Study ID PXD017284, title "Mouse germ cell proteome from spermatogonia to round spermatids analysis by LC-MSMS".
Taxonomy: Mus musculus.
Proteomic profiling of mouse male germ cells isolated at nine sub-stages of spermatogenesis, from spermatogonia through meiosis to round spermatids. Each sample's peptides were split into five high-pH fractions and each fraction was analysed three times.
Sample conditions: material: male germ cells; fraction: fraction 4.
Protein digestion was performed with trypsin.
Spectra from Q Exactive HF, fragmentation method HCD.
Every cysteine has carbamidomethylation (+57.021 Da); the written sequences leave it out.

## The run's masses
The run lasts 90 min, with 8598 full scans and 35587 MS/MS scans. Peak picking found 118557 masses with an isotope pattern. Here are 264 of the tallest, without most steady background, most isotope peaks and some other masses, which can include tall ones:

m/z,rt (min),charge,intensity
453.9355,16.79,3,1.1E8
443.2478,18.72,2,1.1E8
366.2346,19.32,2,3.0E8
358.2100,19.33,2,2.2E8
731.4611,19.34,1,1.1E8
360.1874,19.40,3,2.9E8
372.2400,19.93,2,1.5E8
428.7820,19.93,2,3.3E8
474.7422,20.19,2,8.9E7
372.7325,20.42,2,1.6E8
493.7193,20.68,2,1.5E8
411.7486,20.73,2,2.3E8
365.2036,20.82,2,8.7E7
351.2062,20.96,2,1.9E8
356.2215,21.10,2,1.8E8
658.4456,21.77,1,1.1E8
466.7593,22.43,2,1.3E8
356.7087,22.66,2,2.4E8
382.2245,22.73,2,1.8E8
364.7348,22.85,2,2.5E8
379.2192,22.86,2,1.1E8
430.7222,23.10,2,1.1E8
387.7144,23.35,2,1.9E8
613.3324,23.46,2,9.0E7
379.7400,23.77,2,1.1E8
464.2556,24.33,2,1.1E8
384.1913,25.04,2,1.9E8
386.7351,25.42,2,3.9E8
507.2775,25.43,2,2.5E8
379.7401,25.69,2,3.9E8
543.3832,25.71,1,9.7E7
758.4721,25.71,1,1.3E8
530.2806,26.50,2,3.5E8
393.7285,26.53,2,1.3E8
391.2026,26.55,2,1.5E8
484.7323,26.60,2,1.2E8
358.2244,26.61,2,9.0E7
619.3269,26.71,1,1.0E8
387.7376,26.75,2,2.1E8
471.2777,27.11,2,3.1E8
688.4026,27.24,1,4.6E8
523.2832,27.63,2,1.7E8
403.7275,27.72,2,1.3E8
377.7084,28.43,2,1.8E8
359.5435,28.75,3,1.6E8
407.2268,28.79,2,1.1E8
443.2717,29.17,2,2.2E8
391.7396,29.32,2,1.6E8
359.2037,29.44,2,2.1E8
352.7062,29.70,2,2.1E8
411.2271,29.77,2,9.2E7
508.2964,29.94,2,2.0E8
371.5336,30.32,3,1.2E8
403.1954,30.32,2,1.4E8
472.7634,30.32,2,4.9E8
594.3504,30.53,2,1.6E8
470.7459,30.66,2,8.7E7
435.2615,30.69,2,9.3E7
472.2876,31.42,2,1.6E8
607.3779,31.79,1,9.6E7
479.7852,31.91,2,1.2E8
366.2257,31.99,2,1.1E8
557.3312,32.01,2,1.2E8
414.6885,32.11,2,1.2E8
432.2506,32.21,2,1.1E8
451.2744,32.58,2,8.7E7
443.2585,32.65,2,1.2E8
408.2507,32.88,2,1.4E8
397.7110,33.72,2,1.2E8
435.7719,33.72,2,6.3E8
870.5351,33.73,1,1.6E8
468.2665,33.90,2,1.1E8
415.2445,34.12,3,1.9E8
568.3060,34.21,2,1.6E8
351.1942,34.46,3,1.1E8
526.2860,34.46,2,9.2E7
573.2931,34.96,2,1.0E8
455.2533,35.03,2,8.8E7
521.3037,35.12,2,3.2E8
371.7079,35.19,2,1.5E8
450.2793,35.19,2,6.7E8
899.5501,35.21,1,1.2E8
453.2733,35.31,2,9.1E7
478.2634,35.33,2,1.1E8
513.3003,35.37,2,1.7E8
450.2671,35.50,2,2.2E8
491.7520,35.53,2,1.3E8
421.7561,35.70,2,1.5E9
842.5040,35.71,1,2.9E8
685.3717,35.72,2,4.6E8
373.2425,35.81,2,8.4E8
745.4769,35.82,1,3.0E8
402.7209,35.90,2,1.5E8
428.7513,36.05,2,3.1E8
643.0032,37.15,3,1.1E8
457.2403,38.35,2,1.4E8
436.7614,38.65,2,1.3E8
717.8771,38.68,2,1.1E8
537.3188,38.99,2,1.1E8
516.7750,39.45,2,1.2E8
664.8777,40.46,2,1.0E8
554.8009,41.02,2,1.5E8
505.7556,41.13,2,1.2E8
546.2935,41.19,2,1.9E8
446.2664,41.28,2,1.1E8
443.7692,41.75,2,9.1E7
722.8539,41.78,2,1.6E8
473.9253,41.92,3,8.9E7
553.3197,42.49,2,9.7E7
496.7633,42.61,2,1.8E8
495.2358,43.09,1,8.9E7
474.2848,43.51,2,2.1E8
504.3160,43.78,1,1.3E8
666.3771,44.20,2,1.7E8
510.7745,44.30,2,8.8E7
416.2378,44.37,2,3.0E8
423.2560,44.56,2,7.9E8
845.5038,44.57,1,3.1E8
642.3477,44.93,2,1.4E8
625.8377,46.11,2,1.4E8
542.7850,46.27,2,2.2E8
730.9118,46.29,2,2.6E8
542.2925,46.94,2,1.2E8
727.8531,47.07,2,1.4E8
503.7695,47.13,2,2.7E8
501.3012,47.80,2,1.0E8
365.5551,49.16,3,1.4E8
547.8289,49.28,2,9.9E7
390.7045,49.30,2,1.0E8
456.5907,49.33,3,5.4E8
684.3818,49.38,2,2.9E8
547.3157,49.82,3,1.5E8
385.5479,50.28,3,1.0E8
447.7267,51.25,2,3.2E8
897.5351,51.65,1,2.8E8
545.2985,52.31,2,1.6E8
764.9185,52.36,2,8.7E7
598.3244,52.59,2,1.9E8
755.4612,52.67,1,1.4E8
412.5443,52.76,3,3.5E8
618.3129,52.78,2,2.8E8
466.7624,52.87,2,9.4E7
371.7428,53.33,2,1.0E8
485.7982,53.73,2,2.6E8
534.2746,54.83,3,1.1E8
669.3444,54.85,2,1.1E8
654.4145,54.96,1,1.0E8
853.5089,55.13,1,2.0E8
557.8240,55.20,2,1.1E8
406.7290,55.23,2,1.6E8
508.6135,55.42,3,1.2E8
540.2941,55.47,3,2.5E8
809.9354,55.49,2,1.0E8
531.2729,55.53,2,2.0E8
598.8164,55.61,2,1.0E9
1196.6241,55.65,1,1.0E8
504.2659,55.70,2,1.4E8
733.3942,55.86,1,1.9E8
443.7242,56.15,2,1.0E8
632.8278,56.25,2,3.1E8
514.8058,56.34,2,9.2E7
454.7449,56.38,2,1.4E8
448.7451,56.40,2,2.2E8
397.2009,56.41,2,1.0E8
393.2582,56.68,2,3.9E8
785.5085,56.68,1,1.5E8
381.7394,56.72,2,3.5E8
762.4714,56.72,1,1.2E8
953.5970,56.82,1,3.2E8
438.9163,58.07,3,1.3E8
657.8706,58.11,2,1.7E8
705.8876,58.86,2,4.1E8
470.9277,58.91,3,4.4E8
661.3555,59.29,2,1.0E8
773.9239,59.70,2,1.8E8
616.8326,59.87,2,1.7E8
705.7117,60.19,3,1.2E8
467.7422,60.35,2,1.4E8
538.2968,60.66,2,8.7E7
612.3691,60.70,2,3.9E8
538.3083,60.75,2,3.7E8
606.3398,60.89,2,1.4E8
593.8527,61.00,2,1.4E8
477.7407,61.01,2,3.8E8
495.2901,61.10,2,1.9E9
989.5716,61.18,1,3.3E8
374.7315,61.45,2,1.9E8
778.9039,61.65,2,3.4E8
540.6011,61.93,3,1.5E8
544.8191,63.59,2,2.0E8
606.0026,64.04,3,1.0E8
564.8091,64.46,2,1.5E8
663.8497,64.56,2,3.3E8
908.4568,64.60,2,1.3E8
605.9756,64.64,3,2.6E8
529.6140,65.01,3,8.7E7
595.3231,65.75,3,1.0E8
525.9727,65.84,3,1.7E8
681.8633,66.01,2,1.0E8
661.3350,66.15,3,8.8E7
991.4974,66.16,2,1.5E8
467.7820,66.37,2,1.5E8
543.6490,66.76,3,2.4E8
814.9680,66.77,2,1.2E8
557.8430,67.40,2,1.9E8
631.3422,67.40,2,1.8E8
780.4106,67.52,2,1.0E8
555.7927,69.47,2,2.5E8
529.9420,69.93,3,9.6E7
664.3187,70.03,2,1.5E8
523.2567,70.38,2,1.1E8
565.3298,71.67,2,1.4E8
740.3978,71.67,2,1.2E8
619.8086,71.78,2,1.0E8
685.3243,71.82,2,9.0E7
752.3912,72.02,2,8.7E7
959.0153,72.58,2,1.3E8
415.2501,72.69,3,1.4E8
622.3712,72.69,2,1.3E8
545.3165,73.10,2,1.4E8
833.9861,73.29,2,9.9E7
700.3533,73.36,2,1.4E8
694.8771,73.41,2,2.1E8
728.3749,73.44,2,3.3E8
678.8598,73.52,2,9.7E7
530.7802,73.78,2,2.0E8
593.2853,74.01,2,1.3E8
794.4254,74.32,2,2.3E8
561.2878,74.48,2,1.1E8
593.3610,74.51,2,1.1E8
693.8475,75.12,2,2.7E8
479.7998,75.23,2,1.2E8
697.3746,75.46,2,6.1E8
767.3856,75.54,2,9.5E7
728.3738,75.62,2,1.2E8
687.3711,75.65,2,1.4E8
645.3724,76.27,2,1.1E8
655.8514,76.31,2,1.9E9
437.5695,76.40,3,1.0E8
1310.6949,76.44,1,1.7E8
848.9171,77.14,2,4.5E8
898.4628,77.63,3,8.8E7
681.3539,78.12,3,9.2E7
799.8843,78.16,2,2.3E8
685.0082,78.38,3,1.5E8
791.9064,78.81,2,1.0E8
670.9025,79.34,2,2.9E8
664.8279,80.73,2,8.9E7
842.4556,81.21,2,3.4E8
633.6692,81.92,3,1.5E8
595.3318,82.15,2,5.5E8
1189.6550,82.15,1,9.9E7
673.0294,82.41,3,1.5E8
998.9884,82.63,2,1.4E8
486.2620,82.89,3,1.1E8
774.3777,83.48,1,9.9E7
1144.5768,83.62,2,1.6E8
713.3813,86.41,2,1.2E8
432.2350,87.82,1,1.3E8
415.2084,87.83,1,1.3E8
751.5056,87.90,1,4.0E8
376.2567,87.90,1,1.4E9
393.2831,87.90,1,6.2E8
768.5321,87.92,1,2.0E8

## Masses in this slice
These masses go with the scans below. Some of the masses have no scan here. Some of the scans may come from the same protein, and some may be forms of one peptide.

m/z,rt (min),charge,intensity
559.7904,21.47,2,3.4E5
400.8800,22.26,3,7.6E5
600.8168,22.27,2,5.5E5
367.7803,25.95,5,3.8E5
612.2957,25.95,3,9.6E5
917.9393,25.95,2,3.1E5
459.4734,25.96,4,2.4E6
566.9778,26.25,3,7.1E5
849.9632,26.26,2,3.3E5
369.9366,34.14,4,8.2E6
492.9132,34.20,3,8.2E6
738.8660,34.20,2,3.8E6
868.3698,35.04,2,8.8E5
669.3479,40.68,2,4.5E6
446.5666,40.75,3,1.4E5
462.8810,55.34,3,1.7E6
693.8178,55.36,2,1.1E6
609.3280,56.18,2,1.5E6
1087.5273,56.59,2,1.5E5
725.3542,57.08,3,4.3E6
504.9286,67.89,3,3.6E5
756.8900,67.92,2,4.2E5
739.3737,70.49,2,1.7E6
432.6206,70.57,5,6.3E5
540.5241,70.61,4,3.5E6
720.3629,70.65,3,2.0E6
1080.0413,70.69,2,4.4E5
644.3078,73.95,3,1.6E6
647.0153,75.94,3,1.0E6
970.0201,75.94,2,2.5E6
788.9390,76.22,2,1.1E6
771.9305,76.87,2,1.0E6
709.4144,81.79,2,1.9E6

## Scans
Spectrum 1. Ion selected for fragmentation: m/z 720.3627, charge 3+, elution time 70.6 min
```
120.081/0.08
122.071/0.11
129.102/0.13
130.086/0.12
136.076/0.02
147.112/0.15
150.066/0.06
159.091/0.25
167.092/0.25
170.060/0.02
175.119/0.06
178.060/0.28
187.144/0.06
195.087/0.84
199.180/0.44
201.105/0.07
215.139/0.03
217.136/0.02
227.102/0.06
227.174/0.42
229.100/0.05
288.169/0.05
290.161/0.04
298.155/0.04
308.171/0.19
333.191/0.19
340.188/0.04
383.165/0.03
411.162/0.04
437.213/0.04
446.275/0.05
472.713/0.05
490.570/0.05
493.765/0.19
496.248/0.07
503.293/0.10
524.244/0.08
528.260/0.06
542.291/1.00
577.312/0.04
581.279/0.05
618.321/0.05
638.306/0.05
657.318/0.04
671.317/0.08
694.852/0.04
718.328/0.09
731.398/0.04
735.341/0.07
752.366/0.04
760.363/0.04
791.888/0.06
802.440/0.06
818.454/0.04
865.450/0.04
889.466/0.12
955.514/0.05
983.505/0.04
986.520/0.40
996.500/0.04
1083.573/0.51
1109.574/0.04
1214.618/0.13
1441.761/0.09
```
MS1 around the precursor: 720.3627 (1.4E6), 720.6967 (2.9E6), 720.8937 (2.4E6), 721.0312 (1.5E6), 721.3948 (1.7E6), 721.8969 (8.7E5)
Ion assignments:
mz,ion
147.112,y1
333.191,y2
446.275,y3
577.312,y4
818.454,y6
955.514,y7
1441.761,y11
195.087,b2
308.171,b3
437.213,b4
524.244,b5
718.328,b7
472.713,b9 2+
671.317,b12 2+
735.341,b13 2+
791.888,b14 2+
129.102,y1-H2O
130.086,y1-NH3
290.161,b3-H2O
167.092,a2
496.248,a5
411.162,int(ESGH)
752.366,int(PELFHQ)
120.081,imm(F)
159.091,imm(W)
Matches:
1. GHLESGHPELFHQLMLWK, probability 99%
From: Gem-associated protein 5 (Gemin5, Q8BX17)
Likely co-fragmented peptide: IIMPPSALDQLSR (2+, m/z 720.89): y1 175.119, b2 227.174, y4 503.293, y5 618.321, y6 731.398, y7 802.440, y8 889.466, y9 986.520, y10 1083.573, y11 1214.618

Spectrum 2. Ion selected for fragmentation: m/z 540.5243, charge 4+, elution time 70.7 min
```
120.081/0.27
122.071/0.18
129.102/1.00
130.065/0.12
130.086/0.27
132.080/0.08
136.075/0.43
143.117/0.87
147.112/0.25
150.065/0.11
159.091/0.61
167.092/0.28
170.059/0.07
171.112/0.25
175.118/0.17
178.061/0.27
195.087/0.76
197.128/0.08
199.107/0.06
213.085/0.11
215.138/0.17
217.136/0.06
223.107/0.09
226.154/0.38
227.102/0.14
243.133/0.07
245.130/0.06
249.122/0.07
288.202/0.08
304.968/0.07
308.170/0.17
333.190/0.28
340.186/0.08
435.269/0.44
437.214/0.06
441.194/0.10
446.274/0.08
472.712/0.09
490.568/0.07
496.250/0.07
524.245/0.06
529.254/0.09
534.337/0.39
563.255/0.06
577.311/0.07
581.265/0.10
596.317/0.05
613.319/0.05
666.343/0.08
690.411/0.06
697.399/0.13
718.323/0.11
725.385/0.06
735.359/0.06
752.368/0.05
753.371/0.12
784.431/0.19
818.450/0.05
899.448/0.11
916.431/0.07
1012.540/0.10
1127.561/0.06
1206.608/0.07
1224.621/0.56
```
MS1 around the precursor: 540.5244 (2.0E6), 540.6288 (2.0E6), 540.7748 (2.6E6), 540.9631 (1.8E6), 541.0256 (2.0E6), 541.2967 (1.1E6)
The same neutral mass as scan 1, in a different charge state and at about the same time. Recurring here: that scan's b5, b7, b9 2+, y1, y2, y3, y4 and y6.
Ion assignments:
mz,ion
147.112,y1
333.190,y2
446.274,y3
577.311,y4
818.450,y6
195.087,b2
308.170,b3
437.214,b4
524.245,b5
581.265,b6
718.323,b7
472.712,b9 2+
529.254,b10 2+
490.568,b13 3+
129.102,y1-H2O
130.086,y1-NH3
563.255,b6-H2O
167.092,a2
496.250,a5
340.186,int(PEL)
752.368,int(PELFHQ)
120.081,imm(F)
159.091,imm(W)
Matches:
1. GHLESGHPELFHQLMLWK, probability 99%
From: Gem-associated protein 5 (Gemin5, Q8BX17)
Likely co-fragmented peptide: AVPKPDLDSYVFLR (3+, m/z 540.63): b2 171.112, y1 175.118, y2 288.202, y3 435.269, y4 534.337, y5 697.399, y6 784.431, y8 1012.540, y9 1127.561, y10 1224.621

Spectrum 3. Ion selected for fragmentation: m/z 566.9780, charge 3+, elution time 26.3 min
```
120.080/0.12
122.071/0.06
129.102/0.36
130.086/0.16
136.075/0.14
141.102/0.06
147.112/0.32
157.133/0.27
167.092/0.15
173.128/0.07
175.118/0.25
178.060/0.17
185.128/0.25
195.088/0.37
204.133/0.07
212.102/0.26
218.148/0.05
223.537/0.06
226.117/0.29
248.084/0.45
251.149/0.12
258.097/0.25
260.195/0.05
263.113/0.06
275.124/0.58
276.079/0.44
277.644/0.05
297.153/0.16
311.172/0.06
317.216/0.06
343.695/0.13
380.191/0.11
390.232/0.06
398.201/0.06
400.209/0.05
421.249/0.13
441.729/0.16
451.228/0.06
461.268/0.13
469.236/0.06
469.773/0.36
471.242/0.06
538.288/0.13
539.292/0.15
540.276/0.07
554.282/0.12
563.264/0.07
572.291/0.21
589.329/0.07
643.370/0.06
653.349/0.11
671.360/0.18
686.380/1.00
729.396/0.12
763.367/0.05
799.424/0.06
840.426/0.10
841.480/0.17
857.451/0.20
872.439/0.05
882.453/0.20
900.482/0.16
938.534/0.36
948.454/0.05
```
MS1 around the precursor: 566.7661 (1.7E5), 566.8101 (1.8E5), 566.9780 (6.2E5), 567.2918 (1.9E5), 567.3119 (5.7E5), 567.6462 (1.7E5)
Ion assignments:
mz,ion
147.112,y1
218.148,y2
390.232,y4
461.268,y5
589.329,y6
686.380,y7
343.695,y7 2+
275.124,b2
471.242,b4
572.291,b5
671.360,b6
799.424,b7
400.209,b7 2+
129.102,y1-H2O
130.086,y1-NH3
554.282,b5-H2O
277.644,b5-H2O 2+
653.349,b6-H2O
882.453,b8-H2O
441.729,b8-H2O 2+
297.153,int(PQA)
398.201,int(PQAT)
469.236,int(PQATA)
540.276,int(PQATAA)
Matches:
1. HHPVTVQTIPQATAAK, probability 99%
From: Centrosomal protein POC5 (Poc5, Q9DBS8)

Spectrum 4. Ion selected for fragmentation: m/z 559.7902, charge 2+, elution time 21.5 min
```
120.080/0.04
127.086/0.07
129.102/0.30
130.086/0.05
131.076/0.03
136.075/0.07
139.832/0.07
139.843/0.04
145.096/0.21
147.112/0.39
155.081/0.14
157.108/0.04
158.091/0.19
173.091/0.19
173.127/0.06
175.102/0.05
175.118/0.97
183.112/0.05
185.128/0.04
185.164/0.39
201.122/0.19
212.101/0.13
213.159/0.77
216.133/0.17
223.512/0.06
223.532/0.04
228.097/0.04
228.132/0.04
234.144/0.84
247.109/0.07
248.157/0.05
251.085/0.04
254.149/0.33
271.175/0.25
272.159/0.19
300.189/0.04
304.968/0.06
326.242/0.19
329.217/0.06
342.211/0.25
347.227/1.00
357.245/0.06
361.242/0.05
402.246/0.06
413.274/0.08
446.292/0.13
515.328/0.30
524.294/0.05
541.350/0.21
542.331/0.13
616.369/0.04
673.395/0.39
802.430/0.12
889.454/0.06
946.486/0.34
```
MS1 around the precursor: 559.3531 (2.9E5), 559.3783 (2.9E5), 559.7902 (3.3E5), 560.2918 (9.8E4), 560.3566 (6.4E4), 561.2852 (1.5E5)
Ion assignments:
mz,ion
175.118,y1
402.246,y3
515.328,y4
616.369,y5
673.395,y6
802.430,y7
889.454,y8
946.486,y9
173.091,b2
157.108,y1-H2O
158.091,y1-NH3
155.081,b2-H2O
212.101,b3-H2O
145.096,a2
254.149,int(GTL-H2O)
272.159,int(GTL)
Matches:
1. ATGSEGTLVQR, probability 99%
From: Gem-associated protein 5 (Gemin5, Q8BX17)

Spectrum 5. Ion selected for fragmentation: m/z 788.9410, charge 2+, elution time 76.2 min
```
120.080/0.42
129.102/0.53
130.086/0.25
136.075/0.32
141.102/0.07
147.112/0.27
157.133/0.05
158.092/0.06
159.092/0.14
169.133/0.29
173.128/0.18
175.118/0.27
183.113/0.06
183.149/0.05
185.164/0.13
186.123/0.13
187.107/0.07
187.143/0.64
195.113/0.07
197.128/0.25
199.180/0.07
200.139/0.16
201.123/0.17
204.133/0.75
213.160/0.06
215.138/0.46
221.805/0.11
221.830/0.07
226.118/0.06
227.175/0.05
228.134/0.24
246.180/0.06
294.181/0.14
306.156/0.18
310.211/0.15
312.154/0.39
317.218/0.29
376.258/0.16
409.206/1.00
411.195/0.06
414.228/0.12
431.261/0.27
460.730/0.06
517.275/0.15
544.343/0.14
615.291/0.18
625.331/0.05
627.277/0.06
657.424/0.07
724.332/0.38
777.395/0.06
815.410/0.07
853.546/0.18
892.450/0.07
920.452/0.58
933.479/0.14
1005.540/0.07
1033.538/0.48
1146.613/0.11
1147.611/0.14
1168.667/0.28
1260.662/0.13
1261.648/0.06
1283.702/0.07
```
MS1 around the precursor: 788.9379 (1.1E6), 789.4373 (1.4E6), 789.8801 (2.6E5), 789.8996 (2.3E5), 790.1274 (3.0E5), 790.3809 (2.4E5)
Ion assignments:
mz,ion
147.112,y1
204.133,y2
317.218,y3
431.261,y4
544.343,y5
657.424,y6
853.546,y8
1168.667,y11
1283.702,y12
195.113,b2
294.181,b3
409.206,b4
724.332,b7
920.452,b9
1033.538,b10
1146.613,b11
1260.662,b12
129.102,y1-H2O
130.086,y1-NH3
186.123,y2-H2O
187.107,y2-NH3
414.228,y4-NH3
1005.540,a10
169.133,int(PV-CO)
185.164,int(VI-CO)
197.128,int(PV)
199.180,int(IL-CO)
200.139,int(LN-CO)
213.160,int(VI)
227.175,int(IL)
228.134,int(LN)
310.211,int(PVI)
312.154,int(PVD)
627.277,int(PVDPSM)
1147.611,b11 iso1
Matches:
1. PPVDPSMPVILNIGK, probability 99%
From: ATP-dependent RNA helicase A (Dhx9, O70133)

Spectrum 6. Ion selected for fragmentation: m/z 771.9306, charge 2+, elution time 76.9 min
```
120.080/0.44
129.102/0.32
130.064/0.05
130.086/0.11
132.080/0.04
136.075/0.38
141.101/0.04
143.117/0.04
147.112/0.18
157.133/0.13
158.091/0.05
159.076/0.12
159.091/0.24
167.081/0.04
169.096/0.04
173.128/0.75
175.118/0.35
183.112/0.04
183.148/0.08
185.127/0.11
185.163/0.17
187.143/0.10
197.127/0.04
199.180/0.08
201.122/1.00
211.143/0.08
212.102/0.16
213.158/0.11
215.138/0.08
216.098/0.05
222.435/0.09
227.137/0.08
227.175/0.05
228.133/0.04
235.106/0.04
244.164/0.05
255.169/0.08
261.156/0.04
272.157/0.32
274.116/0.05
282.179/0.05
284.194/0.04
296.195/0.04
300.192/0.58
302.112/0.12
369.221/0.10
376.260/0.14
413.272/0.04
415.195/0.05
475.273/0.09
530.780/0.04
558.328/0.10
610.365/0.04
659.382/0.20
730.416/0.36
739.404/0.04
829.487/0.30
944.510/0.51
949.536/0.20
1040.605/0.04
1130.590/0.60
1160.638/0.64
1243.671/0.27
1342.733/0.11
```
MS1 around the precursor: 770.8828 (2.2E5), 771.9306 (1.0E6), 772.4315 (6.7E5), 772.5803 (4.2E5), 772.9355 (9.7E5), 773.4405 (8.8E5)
Ion assignments:
mz,ion
175.118,y1
558.328,y5
659.382,y6
730.416,y7
829.487,y8
944.510,y9
1130.590,y10
1243.671,y11
1342.733,y12
201.122,b2
300.192,b3
413.272,b4
158.091,y1-NH3
183.112,b2-H2O
282.179,b3-H2O
173.128,a2
159.076,int(TG)
185.163,int(VL-CO)
213.158,int(VL)
228.133,int(QV)
272.157,int(VAT)
274.116,int(WD-CO)
302.112,int(WD)
415.195,int(LWD)
159.091,imm(W)
Matches:
1. TVVLWDVATGQVVR, probability 99%
From: WD repeat domain-containing protein 83 (Wdr83, Q9DAJ4)

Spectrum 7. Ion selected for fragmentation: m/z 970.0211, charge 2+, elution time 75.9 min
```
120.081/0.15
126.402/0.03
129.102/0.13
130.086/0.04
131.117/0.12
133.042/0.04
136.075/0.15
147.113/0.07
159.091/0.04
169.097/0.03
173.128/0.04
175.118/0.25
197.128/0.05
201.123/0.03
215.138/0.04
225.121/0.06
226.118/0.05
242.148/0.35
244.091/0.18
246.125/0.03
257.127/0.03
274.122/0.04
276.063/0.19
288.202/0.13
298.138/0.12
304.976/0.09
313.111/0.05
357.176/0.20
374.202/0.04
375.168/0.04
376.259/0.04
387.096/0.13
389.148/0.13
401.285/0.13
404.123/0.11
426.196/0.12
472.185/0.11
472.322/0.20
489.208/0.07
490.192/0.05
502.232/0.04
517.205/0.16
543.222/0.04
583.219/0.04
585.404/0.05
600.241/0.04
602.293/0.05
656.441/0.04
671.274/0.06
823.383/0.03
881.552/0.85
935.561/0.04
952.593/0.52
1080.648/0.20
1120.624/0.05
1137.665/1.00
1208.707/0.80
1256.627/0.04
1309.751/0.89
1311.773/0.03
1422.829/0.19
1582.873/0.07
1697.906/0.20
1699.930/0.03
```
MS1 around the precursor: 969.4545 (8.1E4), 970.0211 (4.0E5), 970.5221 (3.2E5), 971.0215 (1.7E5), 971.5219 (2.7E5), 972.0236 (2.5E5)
Ion assignments:
mz,ion
175.118,y1
288.202,y2
401.285,y3
472.322,y4
585.404,y5
656.441,y6
881.552,y8
952.593,y9
1080.648,y10
1137.665,y11
1208.707,y12
1309.751,y13
1422.829,y14
1582.873,y15
1697.906,y16
242.148,b2
357.176,b3
517.205,b4
935.561,y9-NH3
225.121,b2-NH3
489.208,a4
169.097,int(AP)
197.128,int(LT-H2O)
215.138,int(LT)
226.118,int(PQ)
244.091,int(QD)
246.125,int(CL-CO)
274.122,int(CL)
276.063,int(DC)
375.168,int(CLT)
389.148,int(DCL)
404.123,int(QDC)
490.192,int(DCLT)
133.042,imm(C(cam))
Matches:
1. IQDCLTAGQAPQALALLR, probability 99%
From: Protein timeless homolog (Timeless, Q9R1X4)

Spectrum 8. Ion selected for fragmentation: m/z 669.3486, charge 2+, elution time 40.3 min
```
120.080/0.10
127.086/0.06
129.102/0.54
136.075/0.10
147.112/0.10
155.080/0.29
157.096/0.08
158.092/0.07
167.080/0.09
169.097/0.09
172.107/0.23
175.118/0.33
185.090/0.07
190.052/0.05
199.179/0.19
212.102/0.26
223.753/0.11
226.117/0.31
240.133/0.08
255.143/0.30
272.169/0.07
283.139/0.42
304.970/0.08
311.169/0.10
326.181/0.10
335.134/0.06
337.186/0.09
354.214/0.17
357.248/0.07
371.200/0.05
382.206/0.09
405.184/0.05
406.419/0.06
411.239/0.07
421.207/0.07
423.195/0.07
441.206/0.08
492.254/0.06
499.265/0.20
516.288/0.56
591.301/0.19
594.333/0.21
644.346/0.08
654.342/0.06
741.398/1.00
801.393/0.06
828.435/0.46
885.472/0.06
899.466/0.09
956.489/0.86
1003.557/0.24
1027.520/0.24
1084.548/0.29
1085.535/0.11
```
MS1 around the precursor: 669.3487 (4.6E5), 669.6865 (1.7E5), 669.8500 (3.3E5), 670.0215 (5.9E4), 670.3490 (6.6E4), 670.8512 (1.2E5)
Ion assignments:
mz,ion
175.118,y1
516.288,y4
644.346,y6
741.398,y7
371.200,y7 2+
828.435,y8
899.466,y9
956.489,y10
1027.520,y11
1084.548,y12
591.301,y13 2+
157.096,b2
311.169,b4
382.206,b5
158.092,y1-NH3
499.265,y4-NH3
492.254,b7-H2O
129.102,a2
354.214,a5
127.086,int(GP-CO)
155.080,int(GP)
167.080,int(SP-H2O)
169.097,int(AP)
185.090,int(SP)
212.102,int(GPG)
226.117,int(PGA)
283.139,int(GPGA)
441.206,int(PGAGAS)
120.080,imm(F)
Matches:
1. VGPGAGASPGAPPFR, probability 99%
From: Gem-associated protein 5 (Gemin5, Q8BX17)

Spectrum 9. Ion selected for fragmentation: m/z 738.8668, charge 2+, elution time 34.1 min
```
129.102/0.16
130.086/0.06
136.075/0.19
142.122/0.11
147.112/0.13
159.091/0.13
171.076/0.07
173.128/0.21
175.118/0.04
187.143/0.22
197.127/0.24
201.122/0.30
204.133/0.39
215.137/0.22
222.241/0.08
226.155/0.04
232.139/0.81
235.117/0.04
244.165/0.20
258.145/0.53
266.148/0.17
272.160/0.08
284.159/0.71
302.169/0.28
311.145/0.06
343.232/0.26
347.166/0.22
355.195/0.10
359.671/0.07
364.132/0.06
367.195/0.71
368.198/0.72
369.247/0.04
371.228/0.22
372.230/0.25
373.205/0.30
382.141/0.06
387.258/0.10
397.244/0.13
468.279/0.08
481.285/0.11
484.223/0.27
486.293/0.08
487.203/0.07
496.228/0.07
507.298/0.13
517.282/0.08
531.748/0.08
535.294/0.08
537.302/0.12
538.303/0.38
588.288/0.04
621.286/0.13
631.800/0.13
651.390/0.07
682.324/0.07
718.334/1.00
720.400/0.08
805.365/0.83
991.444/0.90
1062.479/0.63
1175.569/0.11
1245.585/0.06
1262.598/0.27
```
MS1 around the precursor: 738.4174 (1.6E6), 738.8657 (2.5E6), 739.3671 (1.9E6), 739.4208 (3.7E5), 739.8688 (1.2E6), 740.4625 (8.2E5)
Ion assignments:
mz,ion
175.118,y1
232.139,y2
347.166,y3
484.223,y4
621.286,y5
718.334,y6
359.671,y6 2+
805.365,y7
991.444,y8
496.228,y8 2+
1062.479,y9
531.748,y9 2+
1175.569,y10
588.288,y10 2+
1262.598,y11
631.800,y11 2+
682.324,y12 2+
215.137,b2
302.169,b3
486.293,b5
1245.585,b11
197.127,b2-H2O
284.159,b3-H2O
397.244,b4-H2O
468.279,b5-H2O
187.143,a2
173.128,int(SL-CO)
201.122,int(SL)
235.117,int(PH)
272.160,int(SLA)
373.205,int(TSLA)
487.203,int(PHHD)
159.091,imm(W)
Matches:
1. ITSLAWSPHHDGR, probability 99%
From: Gem-associated protein 5 (Gemin5, Q8BX17)

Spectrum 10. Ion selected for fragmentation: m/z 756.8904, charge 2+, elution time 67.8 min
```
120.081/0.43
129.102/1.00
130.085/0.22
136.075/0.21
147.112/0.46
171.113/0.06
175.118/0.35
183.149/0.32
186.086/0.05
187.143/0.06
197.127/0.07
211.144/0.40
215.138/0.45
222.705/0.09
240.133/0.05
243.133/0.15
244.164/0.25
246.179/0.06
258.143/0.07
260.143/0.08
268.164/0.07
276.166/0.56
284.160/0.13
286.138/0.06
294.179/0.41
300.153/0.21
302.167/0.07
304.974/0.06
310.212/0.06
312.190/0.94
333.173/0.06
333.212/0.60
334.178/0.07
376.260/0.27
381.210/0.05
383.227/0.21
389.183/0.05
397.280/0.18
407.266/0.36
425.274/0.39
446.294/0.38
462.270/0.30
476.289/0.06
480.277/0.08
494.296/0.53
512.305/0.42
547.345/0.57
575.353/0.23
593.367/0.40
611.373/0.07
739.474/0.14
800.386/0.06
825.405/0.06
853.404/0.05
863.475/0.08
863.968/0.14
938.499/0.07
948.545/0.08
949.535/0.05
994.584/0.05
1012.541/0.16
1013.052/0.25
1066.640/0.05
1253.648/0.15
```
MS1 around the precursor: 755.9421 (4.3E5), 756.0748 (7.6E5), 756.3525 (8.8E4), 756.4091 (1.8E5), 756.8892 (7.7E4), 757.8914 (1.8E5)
Ion assignments:
mz,ion
147.112,y1
825.405,y7
938.499,y8
1253.648,y11
260.143,b2
389.183,b3
129.102,y1-H2O
130.085,y1-NH3
258.143,y2-H2O
120.081,imm(F)
Matches:
1. MKESVLMLASFEK, probability 90%
From: DNA-directed RNA polymerase subunit (Polr3a, B2RXC6)

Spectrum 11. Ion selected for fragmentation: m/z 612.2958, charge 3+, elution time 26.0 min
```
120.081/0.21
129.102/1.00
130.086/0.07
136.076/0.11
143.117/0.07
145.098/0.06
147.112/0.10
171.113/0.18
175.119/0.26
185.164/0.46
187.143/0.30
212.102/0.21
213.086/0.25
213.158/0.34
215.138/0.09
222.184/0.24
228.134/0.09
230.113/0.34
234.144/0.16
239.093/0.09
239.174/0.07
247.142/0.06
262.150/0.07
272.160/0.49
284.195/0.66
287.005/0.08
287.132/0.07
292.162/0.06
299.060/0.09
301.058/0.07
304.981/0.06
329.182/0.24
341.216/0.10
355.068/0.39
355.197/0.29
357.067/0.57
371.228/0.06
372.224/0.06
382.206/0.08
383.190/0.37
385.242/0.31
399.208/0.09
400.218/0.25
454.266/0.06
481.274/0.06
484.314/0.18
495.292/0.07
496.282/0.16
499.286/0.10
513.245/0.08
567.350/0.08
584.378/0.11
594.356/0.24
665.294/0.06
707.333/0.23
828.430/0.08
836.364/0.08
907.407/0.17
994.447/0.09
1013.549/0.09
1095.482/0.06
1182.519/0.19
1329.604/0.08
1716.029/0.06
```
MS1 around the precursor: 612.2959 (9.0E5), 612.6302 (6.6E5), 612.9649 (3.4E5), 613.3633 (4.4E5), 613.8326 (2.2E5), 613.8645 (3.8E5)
Ion assignments:
mz,ion
175.119,y1
262.150,y2
399.208,y3
513.245,y4
707.333,y6
836.364,y7
907.407,y8
994.447,y9
1095.482,y10
1182.519,y11
1329.604,y12
665.294,y12 2+
292.162,b2
120.081,imm(F)
136.076,imm(Y)
Matches:
1. KYTLFSTSAEGHNHSR, probability 99%
From: Gem-associated protein 5 (Gemin5, Q8BX17)

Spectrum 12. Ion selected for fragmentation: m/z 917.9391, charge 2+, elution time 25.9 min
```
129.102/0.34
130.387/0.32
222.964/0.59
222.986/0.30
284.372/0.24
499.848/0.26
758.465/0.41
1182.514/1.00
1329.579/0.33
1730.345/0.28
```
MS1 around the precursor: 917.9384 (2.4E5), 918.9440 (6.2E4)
Ion assignments:
mz,ion
1182.514,y11
1329.579,y12
Matches:
1. KYTLFSTSAEGHNHSR, probability 60%
From: Gem-associated protein 5 (Gemin5, Q8BX17), if the peptide is right

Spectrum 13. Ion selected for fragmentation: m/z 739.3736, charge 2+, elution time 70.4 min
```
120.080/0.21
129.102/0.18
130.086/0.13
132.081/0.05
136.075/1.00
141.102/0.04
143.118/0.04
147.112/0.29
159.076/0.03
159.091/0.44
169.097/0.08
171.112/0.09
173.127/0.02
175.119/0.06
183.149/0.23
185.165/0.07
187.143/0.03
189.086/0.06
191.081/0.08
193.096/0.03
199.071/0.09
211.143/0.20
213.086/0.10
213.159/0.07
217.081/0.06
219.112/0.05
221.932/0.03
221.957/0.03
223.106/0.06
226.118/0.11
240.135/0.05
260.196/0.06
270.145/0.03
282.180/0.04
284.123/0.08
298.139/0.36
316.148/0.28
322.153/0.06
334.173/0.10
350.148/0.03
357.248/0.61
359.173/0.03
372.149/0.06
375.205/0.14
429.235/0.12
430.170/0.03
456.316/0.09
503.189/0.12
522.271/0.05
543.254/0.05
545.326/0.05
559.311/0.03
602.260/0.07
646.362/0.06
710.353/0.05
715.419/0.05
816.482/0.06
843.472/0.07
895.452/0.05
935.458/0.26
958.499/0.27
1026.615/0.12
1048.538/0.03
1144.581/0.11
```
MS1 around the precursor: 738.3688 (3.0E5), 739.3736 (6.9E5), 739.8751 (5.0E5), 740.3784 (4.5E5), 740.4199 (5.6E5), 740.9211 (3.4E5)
Ion assignments:
mz,ion
147.112,y1
260.196,y2
357.248,y3
456.316,y4
715.419,y6
843.472,y7
958.499,y8
1144.581,y9
171.112,b2
334.173,b3
129.102,y1-H2O
130.086,y1-NH3
143.118,a2
183.149,int(PI-CO)
211.143,int(PI)
322.153,int(YW-CO)
350.148,int(YW)
359.173,int(QMV)
372.149,int(N(+0.98)QQ)
430.170,int(WN(+0.98)Q)
503.189,int(N(+0.98)QQM)
136.075,imm(Y)
159.091,imm(W)
Matches:
1. LGYWN(+0.98)QQMVPIK, probability 99%
From: Transcription elongation factor SPT5 (Supt5h, O55201)

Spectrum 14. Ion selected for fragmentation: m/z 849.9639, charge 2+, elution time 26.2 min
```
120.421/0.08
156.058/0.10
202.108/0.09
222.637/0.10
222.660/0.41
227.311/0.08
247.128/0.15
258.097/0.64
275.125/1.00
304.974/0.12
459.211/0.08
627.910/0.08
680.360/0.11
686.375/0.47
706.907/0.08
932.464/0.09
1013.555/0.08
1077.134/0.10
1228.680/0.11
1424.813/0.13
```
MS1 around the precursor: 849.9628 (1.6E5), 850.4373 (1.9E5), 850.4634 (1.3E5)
Ion assignments:
mz,ion
686.375,y7
1228.680,y12
1424.813,y14
275.125,b2
1013.555,b9
247.128,a2
Matches:
1. HHPVTVQTIPQATAAK, probability 60%
From: Centrosomal protein POC5 (Poc5, Q9DBS8), if the peptide is right

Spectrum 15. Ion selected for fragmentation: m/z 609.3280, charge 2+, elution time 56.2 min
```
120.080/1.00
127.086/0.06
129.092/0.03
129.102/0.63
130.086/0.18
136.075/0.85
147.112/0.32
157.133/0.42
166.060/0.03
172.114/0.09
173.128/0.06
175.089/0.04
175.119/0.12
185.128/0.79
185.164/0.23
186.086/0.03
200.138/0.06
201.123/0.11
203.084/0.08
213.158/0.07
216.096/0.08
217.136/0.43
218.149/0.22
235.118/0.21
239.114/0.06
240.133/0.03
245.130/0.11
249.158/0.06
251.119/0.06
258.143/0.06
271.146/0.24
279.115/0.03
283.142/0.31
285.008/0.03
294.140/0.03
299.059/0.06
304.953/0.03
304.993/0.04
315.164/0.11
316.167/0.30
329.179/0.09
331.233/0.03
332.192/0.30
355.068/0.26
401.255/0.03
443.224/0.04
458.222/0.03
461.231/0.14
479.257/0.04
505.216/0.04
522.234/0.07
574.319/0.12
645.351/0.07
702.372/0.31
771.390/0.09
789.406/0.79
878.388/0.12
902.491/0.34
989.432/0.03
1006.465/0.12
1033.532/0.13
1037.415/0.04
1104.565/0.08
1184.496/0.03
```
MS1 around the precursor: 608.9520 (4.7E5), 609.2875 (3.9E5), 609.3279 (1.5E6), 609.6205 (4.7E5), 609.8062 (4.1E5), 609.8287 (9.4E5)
Ion assignments:
mz,ion
147.112,y1
218.149,y2
332.192,y3
461.231,y4
574.319,y5
645.351,y6
702.372,y7
789.406,y8
902.491,y9
1033.532,y10
1104.565,y11
185.128,b2
316.167,b3
129.102,y1-H2O
130.086,y1-NH3
200.138,y2-H2O
201.123,y2-NH3
315.164,y3-NH3
443.224,y4-H2O
771.390,y8-H2O
157.133,a2
175.089,int(AM-CO)
186.086,int(NA)
203.084,int(AM)
216.096,int(SGA)
217.136,int(ML-CO)
240.133,int(LSG-H2O)
245.130,int(ML)
258.143,int(LSG)
329.179,int(LSGA)
Matches:
1. LAMLSGALENAK, probability 99%
From: Centrosomal protein POC5 (Poc5, Q9DBS8)

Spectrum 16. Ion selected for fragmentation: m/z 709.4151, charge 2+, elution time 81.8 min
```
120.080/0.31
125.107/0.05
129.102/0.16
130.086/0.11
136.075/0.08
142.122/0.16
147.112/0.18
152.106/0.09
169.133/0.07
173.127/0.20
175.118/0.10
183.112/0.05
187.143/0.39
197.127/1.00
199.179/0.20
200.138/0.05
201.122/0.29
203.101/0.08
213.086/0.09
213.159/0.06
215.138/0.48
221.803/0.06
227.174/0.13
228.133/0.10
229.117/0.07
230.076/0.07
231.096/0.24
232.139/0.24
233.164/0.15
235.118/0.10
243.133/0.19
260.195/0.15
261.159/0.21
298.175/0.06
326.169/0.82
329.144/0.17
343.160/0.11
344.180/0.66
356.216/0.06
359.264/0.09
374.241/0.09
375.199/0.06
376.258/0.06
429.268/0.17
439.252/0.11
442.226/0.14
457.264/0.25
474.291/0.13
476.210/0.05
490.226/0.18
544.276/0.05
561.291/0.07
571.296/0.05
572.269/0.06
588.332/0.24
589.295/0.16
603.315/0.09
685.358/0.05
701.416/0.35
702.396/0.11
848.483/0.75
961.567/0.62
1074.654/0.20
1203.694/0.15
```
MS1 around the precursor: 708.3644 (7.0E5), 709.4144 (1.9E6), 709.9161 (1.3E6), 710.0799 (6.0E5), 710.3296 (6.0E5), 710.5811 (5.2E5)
Ion assignments:
mz,ion
147.112,y1
260.195,y2
359.264,y3
474.291,y4
588.332,y5
701.416,y6
848.483,y7
961.567,y8
1074.654,y9
1203.694,y10
215.138,b2
344.180,b3
457.264,b4
129.102,y1-H2O
130.086,y1-NH3
197.127,b2-H2O
326.169,b3-H2O
439.252,b4-H2O
187.143,a2
429.268,a4
199.179,int(II-CO)
200.138,int(LN-CO)
203.101,int(TE-CO)
213.086,int(TE-H2O)
213.159,int(VI)
227.174,int(II)
228.133,int(LN)
230.076,int(ND)
231.096,int(TE)
233.164,int(IF-CO)
243.133,int(EI)
261.159,int(IF)
329.144,int(NDV)
343.160,int(LND)
356.216,int(EII)
374.241,int(IIF)
375.199,int(FLN)
442.226,int(LNDV)
490.226,int(FLND)
120.080,imm(F)
Matches:
1. LTEIIFLNDVIK, probability 99%
From: DNA-directed RNA polymerase subunit (Polr3a, B2RXC6)

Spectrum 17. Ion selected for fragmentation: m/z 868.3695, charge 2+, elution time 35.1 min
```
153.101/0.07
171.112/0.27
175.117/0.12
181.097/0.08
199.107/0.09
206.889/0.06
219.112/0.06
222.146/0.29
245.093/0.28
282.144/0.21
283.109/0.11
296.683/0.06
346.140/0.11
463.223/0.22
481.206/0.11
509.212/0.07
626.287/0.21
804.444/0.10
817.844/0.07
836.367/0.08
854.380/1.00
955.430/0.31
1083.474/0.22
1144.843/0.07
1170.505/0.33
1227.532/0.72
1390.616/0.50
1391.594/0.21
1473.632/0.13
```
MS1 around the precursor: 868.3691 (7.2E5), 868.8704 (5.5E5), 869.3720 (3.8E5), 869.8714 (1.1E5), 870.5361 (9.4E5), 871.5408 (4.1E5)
Ion assignments:
mz,ion
175.117,y1
463.223,y5
626.287,y6
854.380,y8
955.430,y9
1083.474,y10
1170.505,y11
1227.532,y12
1390.616,y13
817.844,y15 2+
199.107,b2
346.140,b3
509.212,b4
836.367,y8-H2O
1473.632,y14-CH4SO
181.097,b2-H2O
282.144,b3-CH4SO
171.112,a2
481.206,a4
245.093,int(PM(+15.99))
Matches:
1. TPM(+15.99)YGSQTPMYGSGSR, probability 99%
From: Transcription elongation factor SPT5 (Supt5h, O55201)

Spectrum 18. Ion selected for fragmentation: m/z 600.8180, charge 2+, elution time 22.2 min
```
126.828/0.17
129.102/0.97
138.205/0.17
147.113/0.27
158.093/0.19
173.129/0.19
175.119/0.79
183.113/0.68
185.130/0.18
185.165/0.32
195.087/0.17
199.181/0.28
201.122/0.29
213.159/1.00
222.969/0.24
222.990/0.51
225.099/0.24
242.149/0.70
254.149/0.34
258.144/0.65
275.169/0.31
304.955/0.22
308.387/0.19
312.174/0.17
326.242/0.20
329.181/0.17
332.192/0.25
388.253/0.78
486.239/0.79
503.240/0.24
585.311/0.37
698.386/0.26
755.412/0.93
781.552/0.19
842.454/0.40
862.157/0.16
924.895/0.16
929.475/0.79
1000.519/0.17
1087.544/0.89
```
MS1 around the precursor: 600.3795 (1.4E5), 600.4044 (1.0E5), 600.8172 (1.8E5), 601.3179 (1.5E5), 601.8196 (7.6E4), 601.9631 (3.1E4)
Ion assignments:
mz,ion
175.119,y1
486.239,y4
585.311,y5
698.386,y6
755.412,y7
842.454,y8
929.475,y9
1000.519,y10
1087.544,y11
201.122,b2
503.240,b6
158.093,y1-NH3
183.113,b2-H2O
254.149,b3-H2O
173.129,a2
185.165,int(LV-CO)
213.159,int(LV)
225.099,int(HS)
258.144,int(SGL)
Matches:
1. ISASSGLVHSSR, probability 99%
From: Kinesin-like protein KIF14 (Kif14, L0N7N1)

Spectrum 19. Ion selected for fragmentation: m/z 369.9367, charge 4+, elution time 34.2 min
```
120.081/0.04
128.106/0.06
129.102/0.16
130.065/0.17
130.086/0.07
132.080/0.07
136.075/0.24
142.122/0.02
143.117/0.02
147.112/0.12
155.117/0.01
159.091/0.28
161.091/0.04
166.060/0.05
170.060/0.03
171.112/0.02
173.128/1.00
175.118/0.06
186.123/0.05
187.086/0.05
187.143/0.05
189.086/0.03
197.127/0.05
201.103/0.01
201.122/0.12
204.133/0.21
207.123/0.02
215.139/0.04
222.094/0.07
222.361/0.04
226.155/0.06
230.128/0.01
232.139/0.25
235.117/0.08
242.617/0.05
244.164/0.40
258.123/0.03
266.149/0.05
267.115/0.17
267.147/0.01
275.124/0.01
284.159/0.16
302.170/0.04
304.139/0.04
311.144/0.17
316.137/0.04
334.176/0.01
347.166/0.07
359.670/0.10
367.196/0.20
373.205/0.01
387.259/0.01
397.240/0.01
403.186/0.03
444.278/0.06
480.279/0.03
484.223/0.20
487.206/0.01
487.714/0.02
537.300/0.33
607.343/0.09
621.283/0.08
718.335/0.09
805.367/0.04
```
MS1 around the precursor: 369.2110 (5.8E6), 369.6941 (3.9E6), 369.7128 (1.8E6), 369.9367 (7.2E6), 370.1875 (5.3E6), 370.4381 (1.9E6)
Same neutral mass as scan 9, at another charge and at about the same time. Recurring here: that scan's y1, y2, y3, y4, y5, y6, y6 2+ and y7.
Ion assignments:
mz,ion
175.118,y1
232.139,y2
347.166,y3
484.223,y4
242.617,y4 2+
621.283,y5
311.144,y5 2+
718.335,y6
359.670,y6 2+
805.367,y7
403.186,y7 2+
215.139,b2
302.170,b3
487.714,y8-NH3 2+
197.127,b2-H2O
284.159,b3-H2O
397.240,b4-H2O
187.143,a2
373.205,int(TSLA)
487.206,int(PHHD)
159.091,imm(W)
Matches:
1. ITSLAWSPHHDGR, probability 99%
From: Gem-associated protein 5 (Gemin5, Q8BX17)

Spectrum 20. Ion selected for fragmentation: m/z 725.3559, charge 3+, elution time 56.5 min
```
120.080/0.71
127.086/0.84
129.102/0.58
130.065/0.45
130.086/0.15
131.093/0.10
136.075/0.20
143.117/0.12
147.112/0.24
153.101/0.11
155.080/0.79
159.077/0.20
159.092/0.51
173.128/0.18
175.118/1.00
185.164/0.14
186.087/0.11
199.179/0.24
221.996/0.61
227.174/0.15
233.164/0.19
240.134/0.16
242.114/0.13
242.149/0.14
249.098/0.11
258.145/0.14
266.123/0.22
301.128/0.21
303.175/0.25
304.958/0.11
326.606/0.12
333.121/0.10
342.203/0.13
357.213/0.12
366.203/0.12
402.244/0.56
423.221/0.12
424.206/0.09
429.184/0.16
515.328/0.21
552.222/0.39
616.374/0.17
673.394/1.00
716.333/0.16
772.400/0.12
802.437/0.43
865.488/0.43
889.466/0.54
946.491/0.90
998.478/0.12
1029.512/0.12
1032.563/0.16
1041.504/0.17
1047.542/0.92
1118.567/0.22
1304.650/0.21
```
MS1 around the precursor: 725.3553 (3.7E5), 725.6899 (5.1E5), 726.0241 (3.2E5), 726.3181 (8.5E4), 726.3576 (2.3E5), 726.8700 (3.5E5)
Relative to scan 4, the neutral mass is about 1055.48 Da heavier. Shared peaks include scan 4's y1, y3, y4, y5, y6, y7, y8 and y9.
Ion assignments:
mz,ion
175.118,y1
303.175,y2
402.244,y3
515.328,y4
616.374,y5
673.394,y6
802.437,y7
889.466,y8
946.491,y9
1047.542,y10
1118.567,y11
1304.650,y12
155.080,b2
242.114,b3
127.086,a2
159.077,int(TG)
266.123,int(HQ)
301.128,int(YH)
429.184,int(YHQ)
136.075,imm(Y)
159.092,imm(W)
Matches:
1. GPSSIYHQWATGSEGTLVQR, probability 99%
From: Gem-associated protein 5 (Gemin5, Q8BX17)

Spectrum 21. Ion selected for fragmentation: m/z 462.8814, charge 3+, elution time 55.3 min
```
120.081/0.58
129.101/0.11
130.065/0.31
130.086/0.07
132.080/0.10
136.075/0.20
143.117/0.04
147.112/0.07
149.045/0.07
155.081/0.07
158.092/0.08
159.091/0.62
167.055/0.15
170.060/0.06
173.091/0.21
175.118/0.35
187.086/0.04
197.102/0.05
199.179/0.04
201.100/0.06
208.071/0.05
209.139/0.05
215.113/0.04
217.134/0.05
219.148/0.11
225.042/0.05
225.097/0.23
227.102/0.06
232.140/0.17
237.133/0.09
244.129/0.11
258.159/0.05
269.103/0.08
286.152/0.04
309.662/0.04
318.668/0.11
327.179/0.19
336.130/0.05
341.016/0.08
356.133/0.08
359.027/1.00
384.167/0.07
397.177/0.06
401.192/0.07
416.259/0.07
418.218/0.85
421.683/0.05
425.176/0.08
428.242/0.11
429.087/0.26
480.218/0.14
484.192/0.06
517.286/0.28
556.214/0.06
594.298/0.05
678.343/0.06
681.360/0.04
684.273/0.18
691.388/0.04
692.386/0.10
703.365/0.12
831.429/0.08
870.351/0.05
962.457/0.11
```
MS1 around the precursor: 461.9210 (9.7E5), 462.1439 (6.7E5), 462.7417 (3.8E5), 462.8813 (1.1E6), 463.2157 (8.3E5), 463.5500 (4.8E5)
Ion assignments:
mz,ion
175.118,y1
232.140,y2
418.218,y3
517.286,y4
703.365,y5
831.429,y6
962.457,y7
425.176,b4
556.214,b5
684.273,b6
870.351,b7
158.092,y1-NH3
215.113,y2-NH3
401.192,y3-NH3
201.100,y3-NH3 2+
173.091,a2
484.192,int(SHMQ)
159.091,imm(W)
Matches:
1. AESHMQWVWGR, probability 99%
From: Phosphatidate phosphatase LPIN3 (Lpin3, Q99PI4)

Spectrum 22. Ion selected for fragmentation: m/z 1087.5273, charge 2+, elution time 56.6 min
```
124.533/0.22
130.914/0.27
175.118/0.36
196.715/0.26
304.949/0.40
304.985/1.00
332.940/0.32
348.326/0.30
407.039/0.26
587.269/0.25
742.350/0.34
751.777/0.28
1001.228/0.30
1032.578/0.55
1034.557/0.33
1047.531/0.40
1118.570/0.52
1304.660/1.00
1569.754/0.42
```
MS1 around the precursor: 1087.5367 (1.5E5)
Same neutral mass as scan 20, in a different charge state and at about the same time. Recurring here: that scan's y1, y10, y11 and y12.
Ion assignments:
mz,ion
175.118,y1
1047.531,y10
1118.570,y11
1304.660,y12
1569.754,y14
742.350,b7
587.269,b6-H2O
Matches:
1. GPSSIYHQWATGSEGTLVQR, probability 90%
From: Gem-associated protein 5 (Gemin5, Q8BX17)

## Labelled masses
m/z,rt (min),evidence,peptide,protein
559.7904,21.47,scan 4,ATGSEGTLVQR,Gemin5
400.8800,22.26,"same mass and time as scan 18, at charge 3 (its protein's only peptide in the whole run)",ISASSGLVHSSR,Kif14 (rests on one peptide)
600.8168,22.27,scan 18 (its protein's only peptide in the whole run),ISASSGLVHSSR,Kif14 (rests on one peptide)
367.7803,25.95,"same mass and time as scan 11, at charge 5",KYTLFSTSAEGHNHSR,Gemin5
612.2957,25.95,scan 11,KYTLFSTSAEGHNHSR,Gemin5
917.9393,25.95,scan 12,KYTLFSTSAEGHNHSR (uncertain),"Gemin5, if the peptide is right"
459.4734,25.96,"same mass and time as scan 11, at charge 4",KYTLFSTSAEGHNHSR,Gemin5
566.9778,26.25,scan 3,HHPVTVQTIPQATAAK,Poc5
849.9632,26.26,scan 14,HHPVTVQTIPQATAAK (uncertain),"Poc5, if the peptide is right"
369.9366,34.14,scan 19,ITSLAWSPHHDGR,Gemin5
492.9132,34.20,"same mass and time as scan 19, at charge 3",ITSLAWSPHHDGR,Gemin5
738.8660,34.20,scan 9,ITSLAWSPHHDGR,Gemin5
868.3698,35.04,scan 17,TPM(+15.99)YGSQTPMYGSGSR,Supt5h
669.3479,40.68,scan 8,VGPGAGASPGAPPFR,Gemin5
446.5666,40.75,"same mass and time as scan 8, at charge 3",VGPGAGASPGAPPFR,Gemin5
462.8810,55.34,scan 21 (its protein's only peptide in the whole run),AESHMQWVWGR,Lpin3 (rests on one peptide)
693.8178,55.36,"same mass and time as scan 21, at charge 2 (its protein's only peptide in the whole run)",AESHMQWVWGR,Lpin3 (rests on one peptide)
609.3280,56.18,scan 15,LAMLSGALENAK,Poc5
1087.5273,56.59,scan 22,GPSSIYHQWATGSEGTLVQR,Gemin5
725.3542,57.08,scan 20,GPSSIYHQWATGSEGTLVQR,Gemin5
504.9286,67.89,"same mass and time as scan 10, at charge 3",MKESVLMLASFEK,Polr3a
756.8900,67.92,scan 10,MKESVLMLASFEK,Polr3a
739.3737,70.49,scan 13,LGYWN(+0.98)QQMVPIK,Supt5h
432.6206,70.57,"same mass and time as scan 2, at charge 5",GHLESGHPELFHQLMLWK,Gemin5
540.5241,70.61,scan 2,GHLESGHPELFHQLMLWK,Gemin5
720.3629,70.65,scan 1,GHLESGHPELFHQLMLWK,Gemin5
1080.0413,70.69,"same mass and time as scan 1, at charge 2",GHLESGHPELFHQLMLWK,Gemin5
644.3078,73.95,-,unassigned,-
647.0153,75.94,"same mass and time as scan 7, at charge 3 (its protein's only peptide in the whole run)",IQDCLTAGQAPQALALLR,Timeless (rests on one peptide)
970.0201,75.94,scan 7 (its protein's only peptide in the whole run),IQDCLTAGQAPQALALLR,Timeless (rests on one peptide)
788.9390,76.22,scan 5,PPVDPSMPVILNIGK,Dhx9
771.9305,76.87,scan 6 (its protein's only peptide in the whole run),TVVLWDVATGQVVR,Wdr83 (rests on one peptide)
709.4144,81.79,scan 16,LTEIIFLNDVIK,Polr3a

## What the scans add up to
- Scans 1, 2, 4, 8, 9, 11, 19, 20 and 22: 6 peptides of Gem-associated protein 5 (Gemin5, Q8BX17). These scans cover residues 41-55, 320-335, 642-654, 911-928 and 1140-1159 of its 1502 residues. Scan 12 may belong here too.
- Scans 3 and 15: 2 peptides of Centrosomal protein POC5 (Poc5, Q9DBS8). These scans cover residues 307-318 and 507-522 of its 558 residues. Scan 14 may belong here too.
- Scans 10 and 16: 2 peptides of DNA-directed RNA polymerase subunit (Polr3a, B2RXC6). These scans cover residues 283-294 and 1311-1323 of its 1390 residues.
- Scans 13 and 17: 2 peptides of Transcription elongation factor SPT5 (Supt5h, O55201). These scans cover residues 245-256 and 762-777 of its 1082 residues.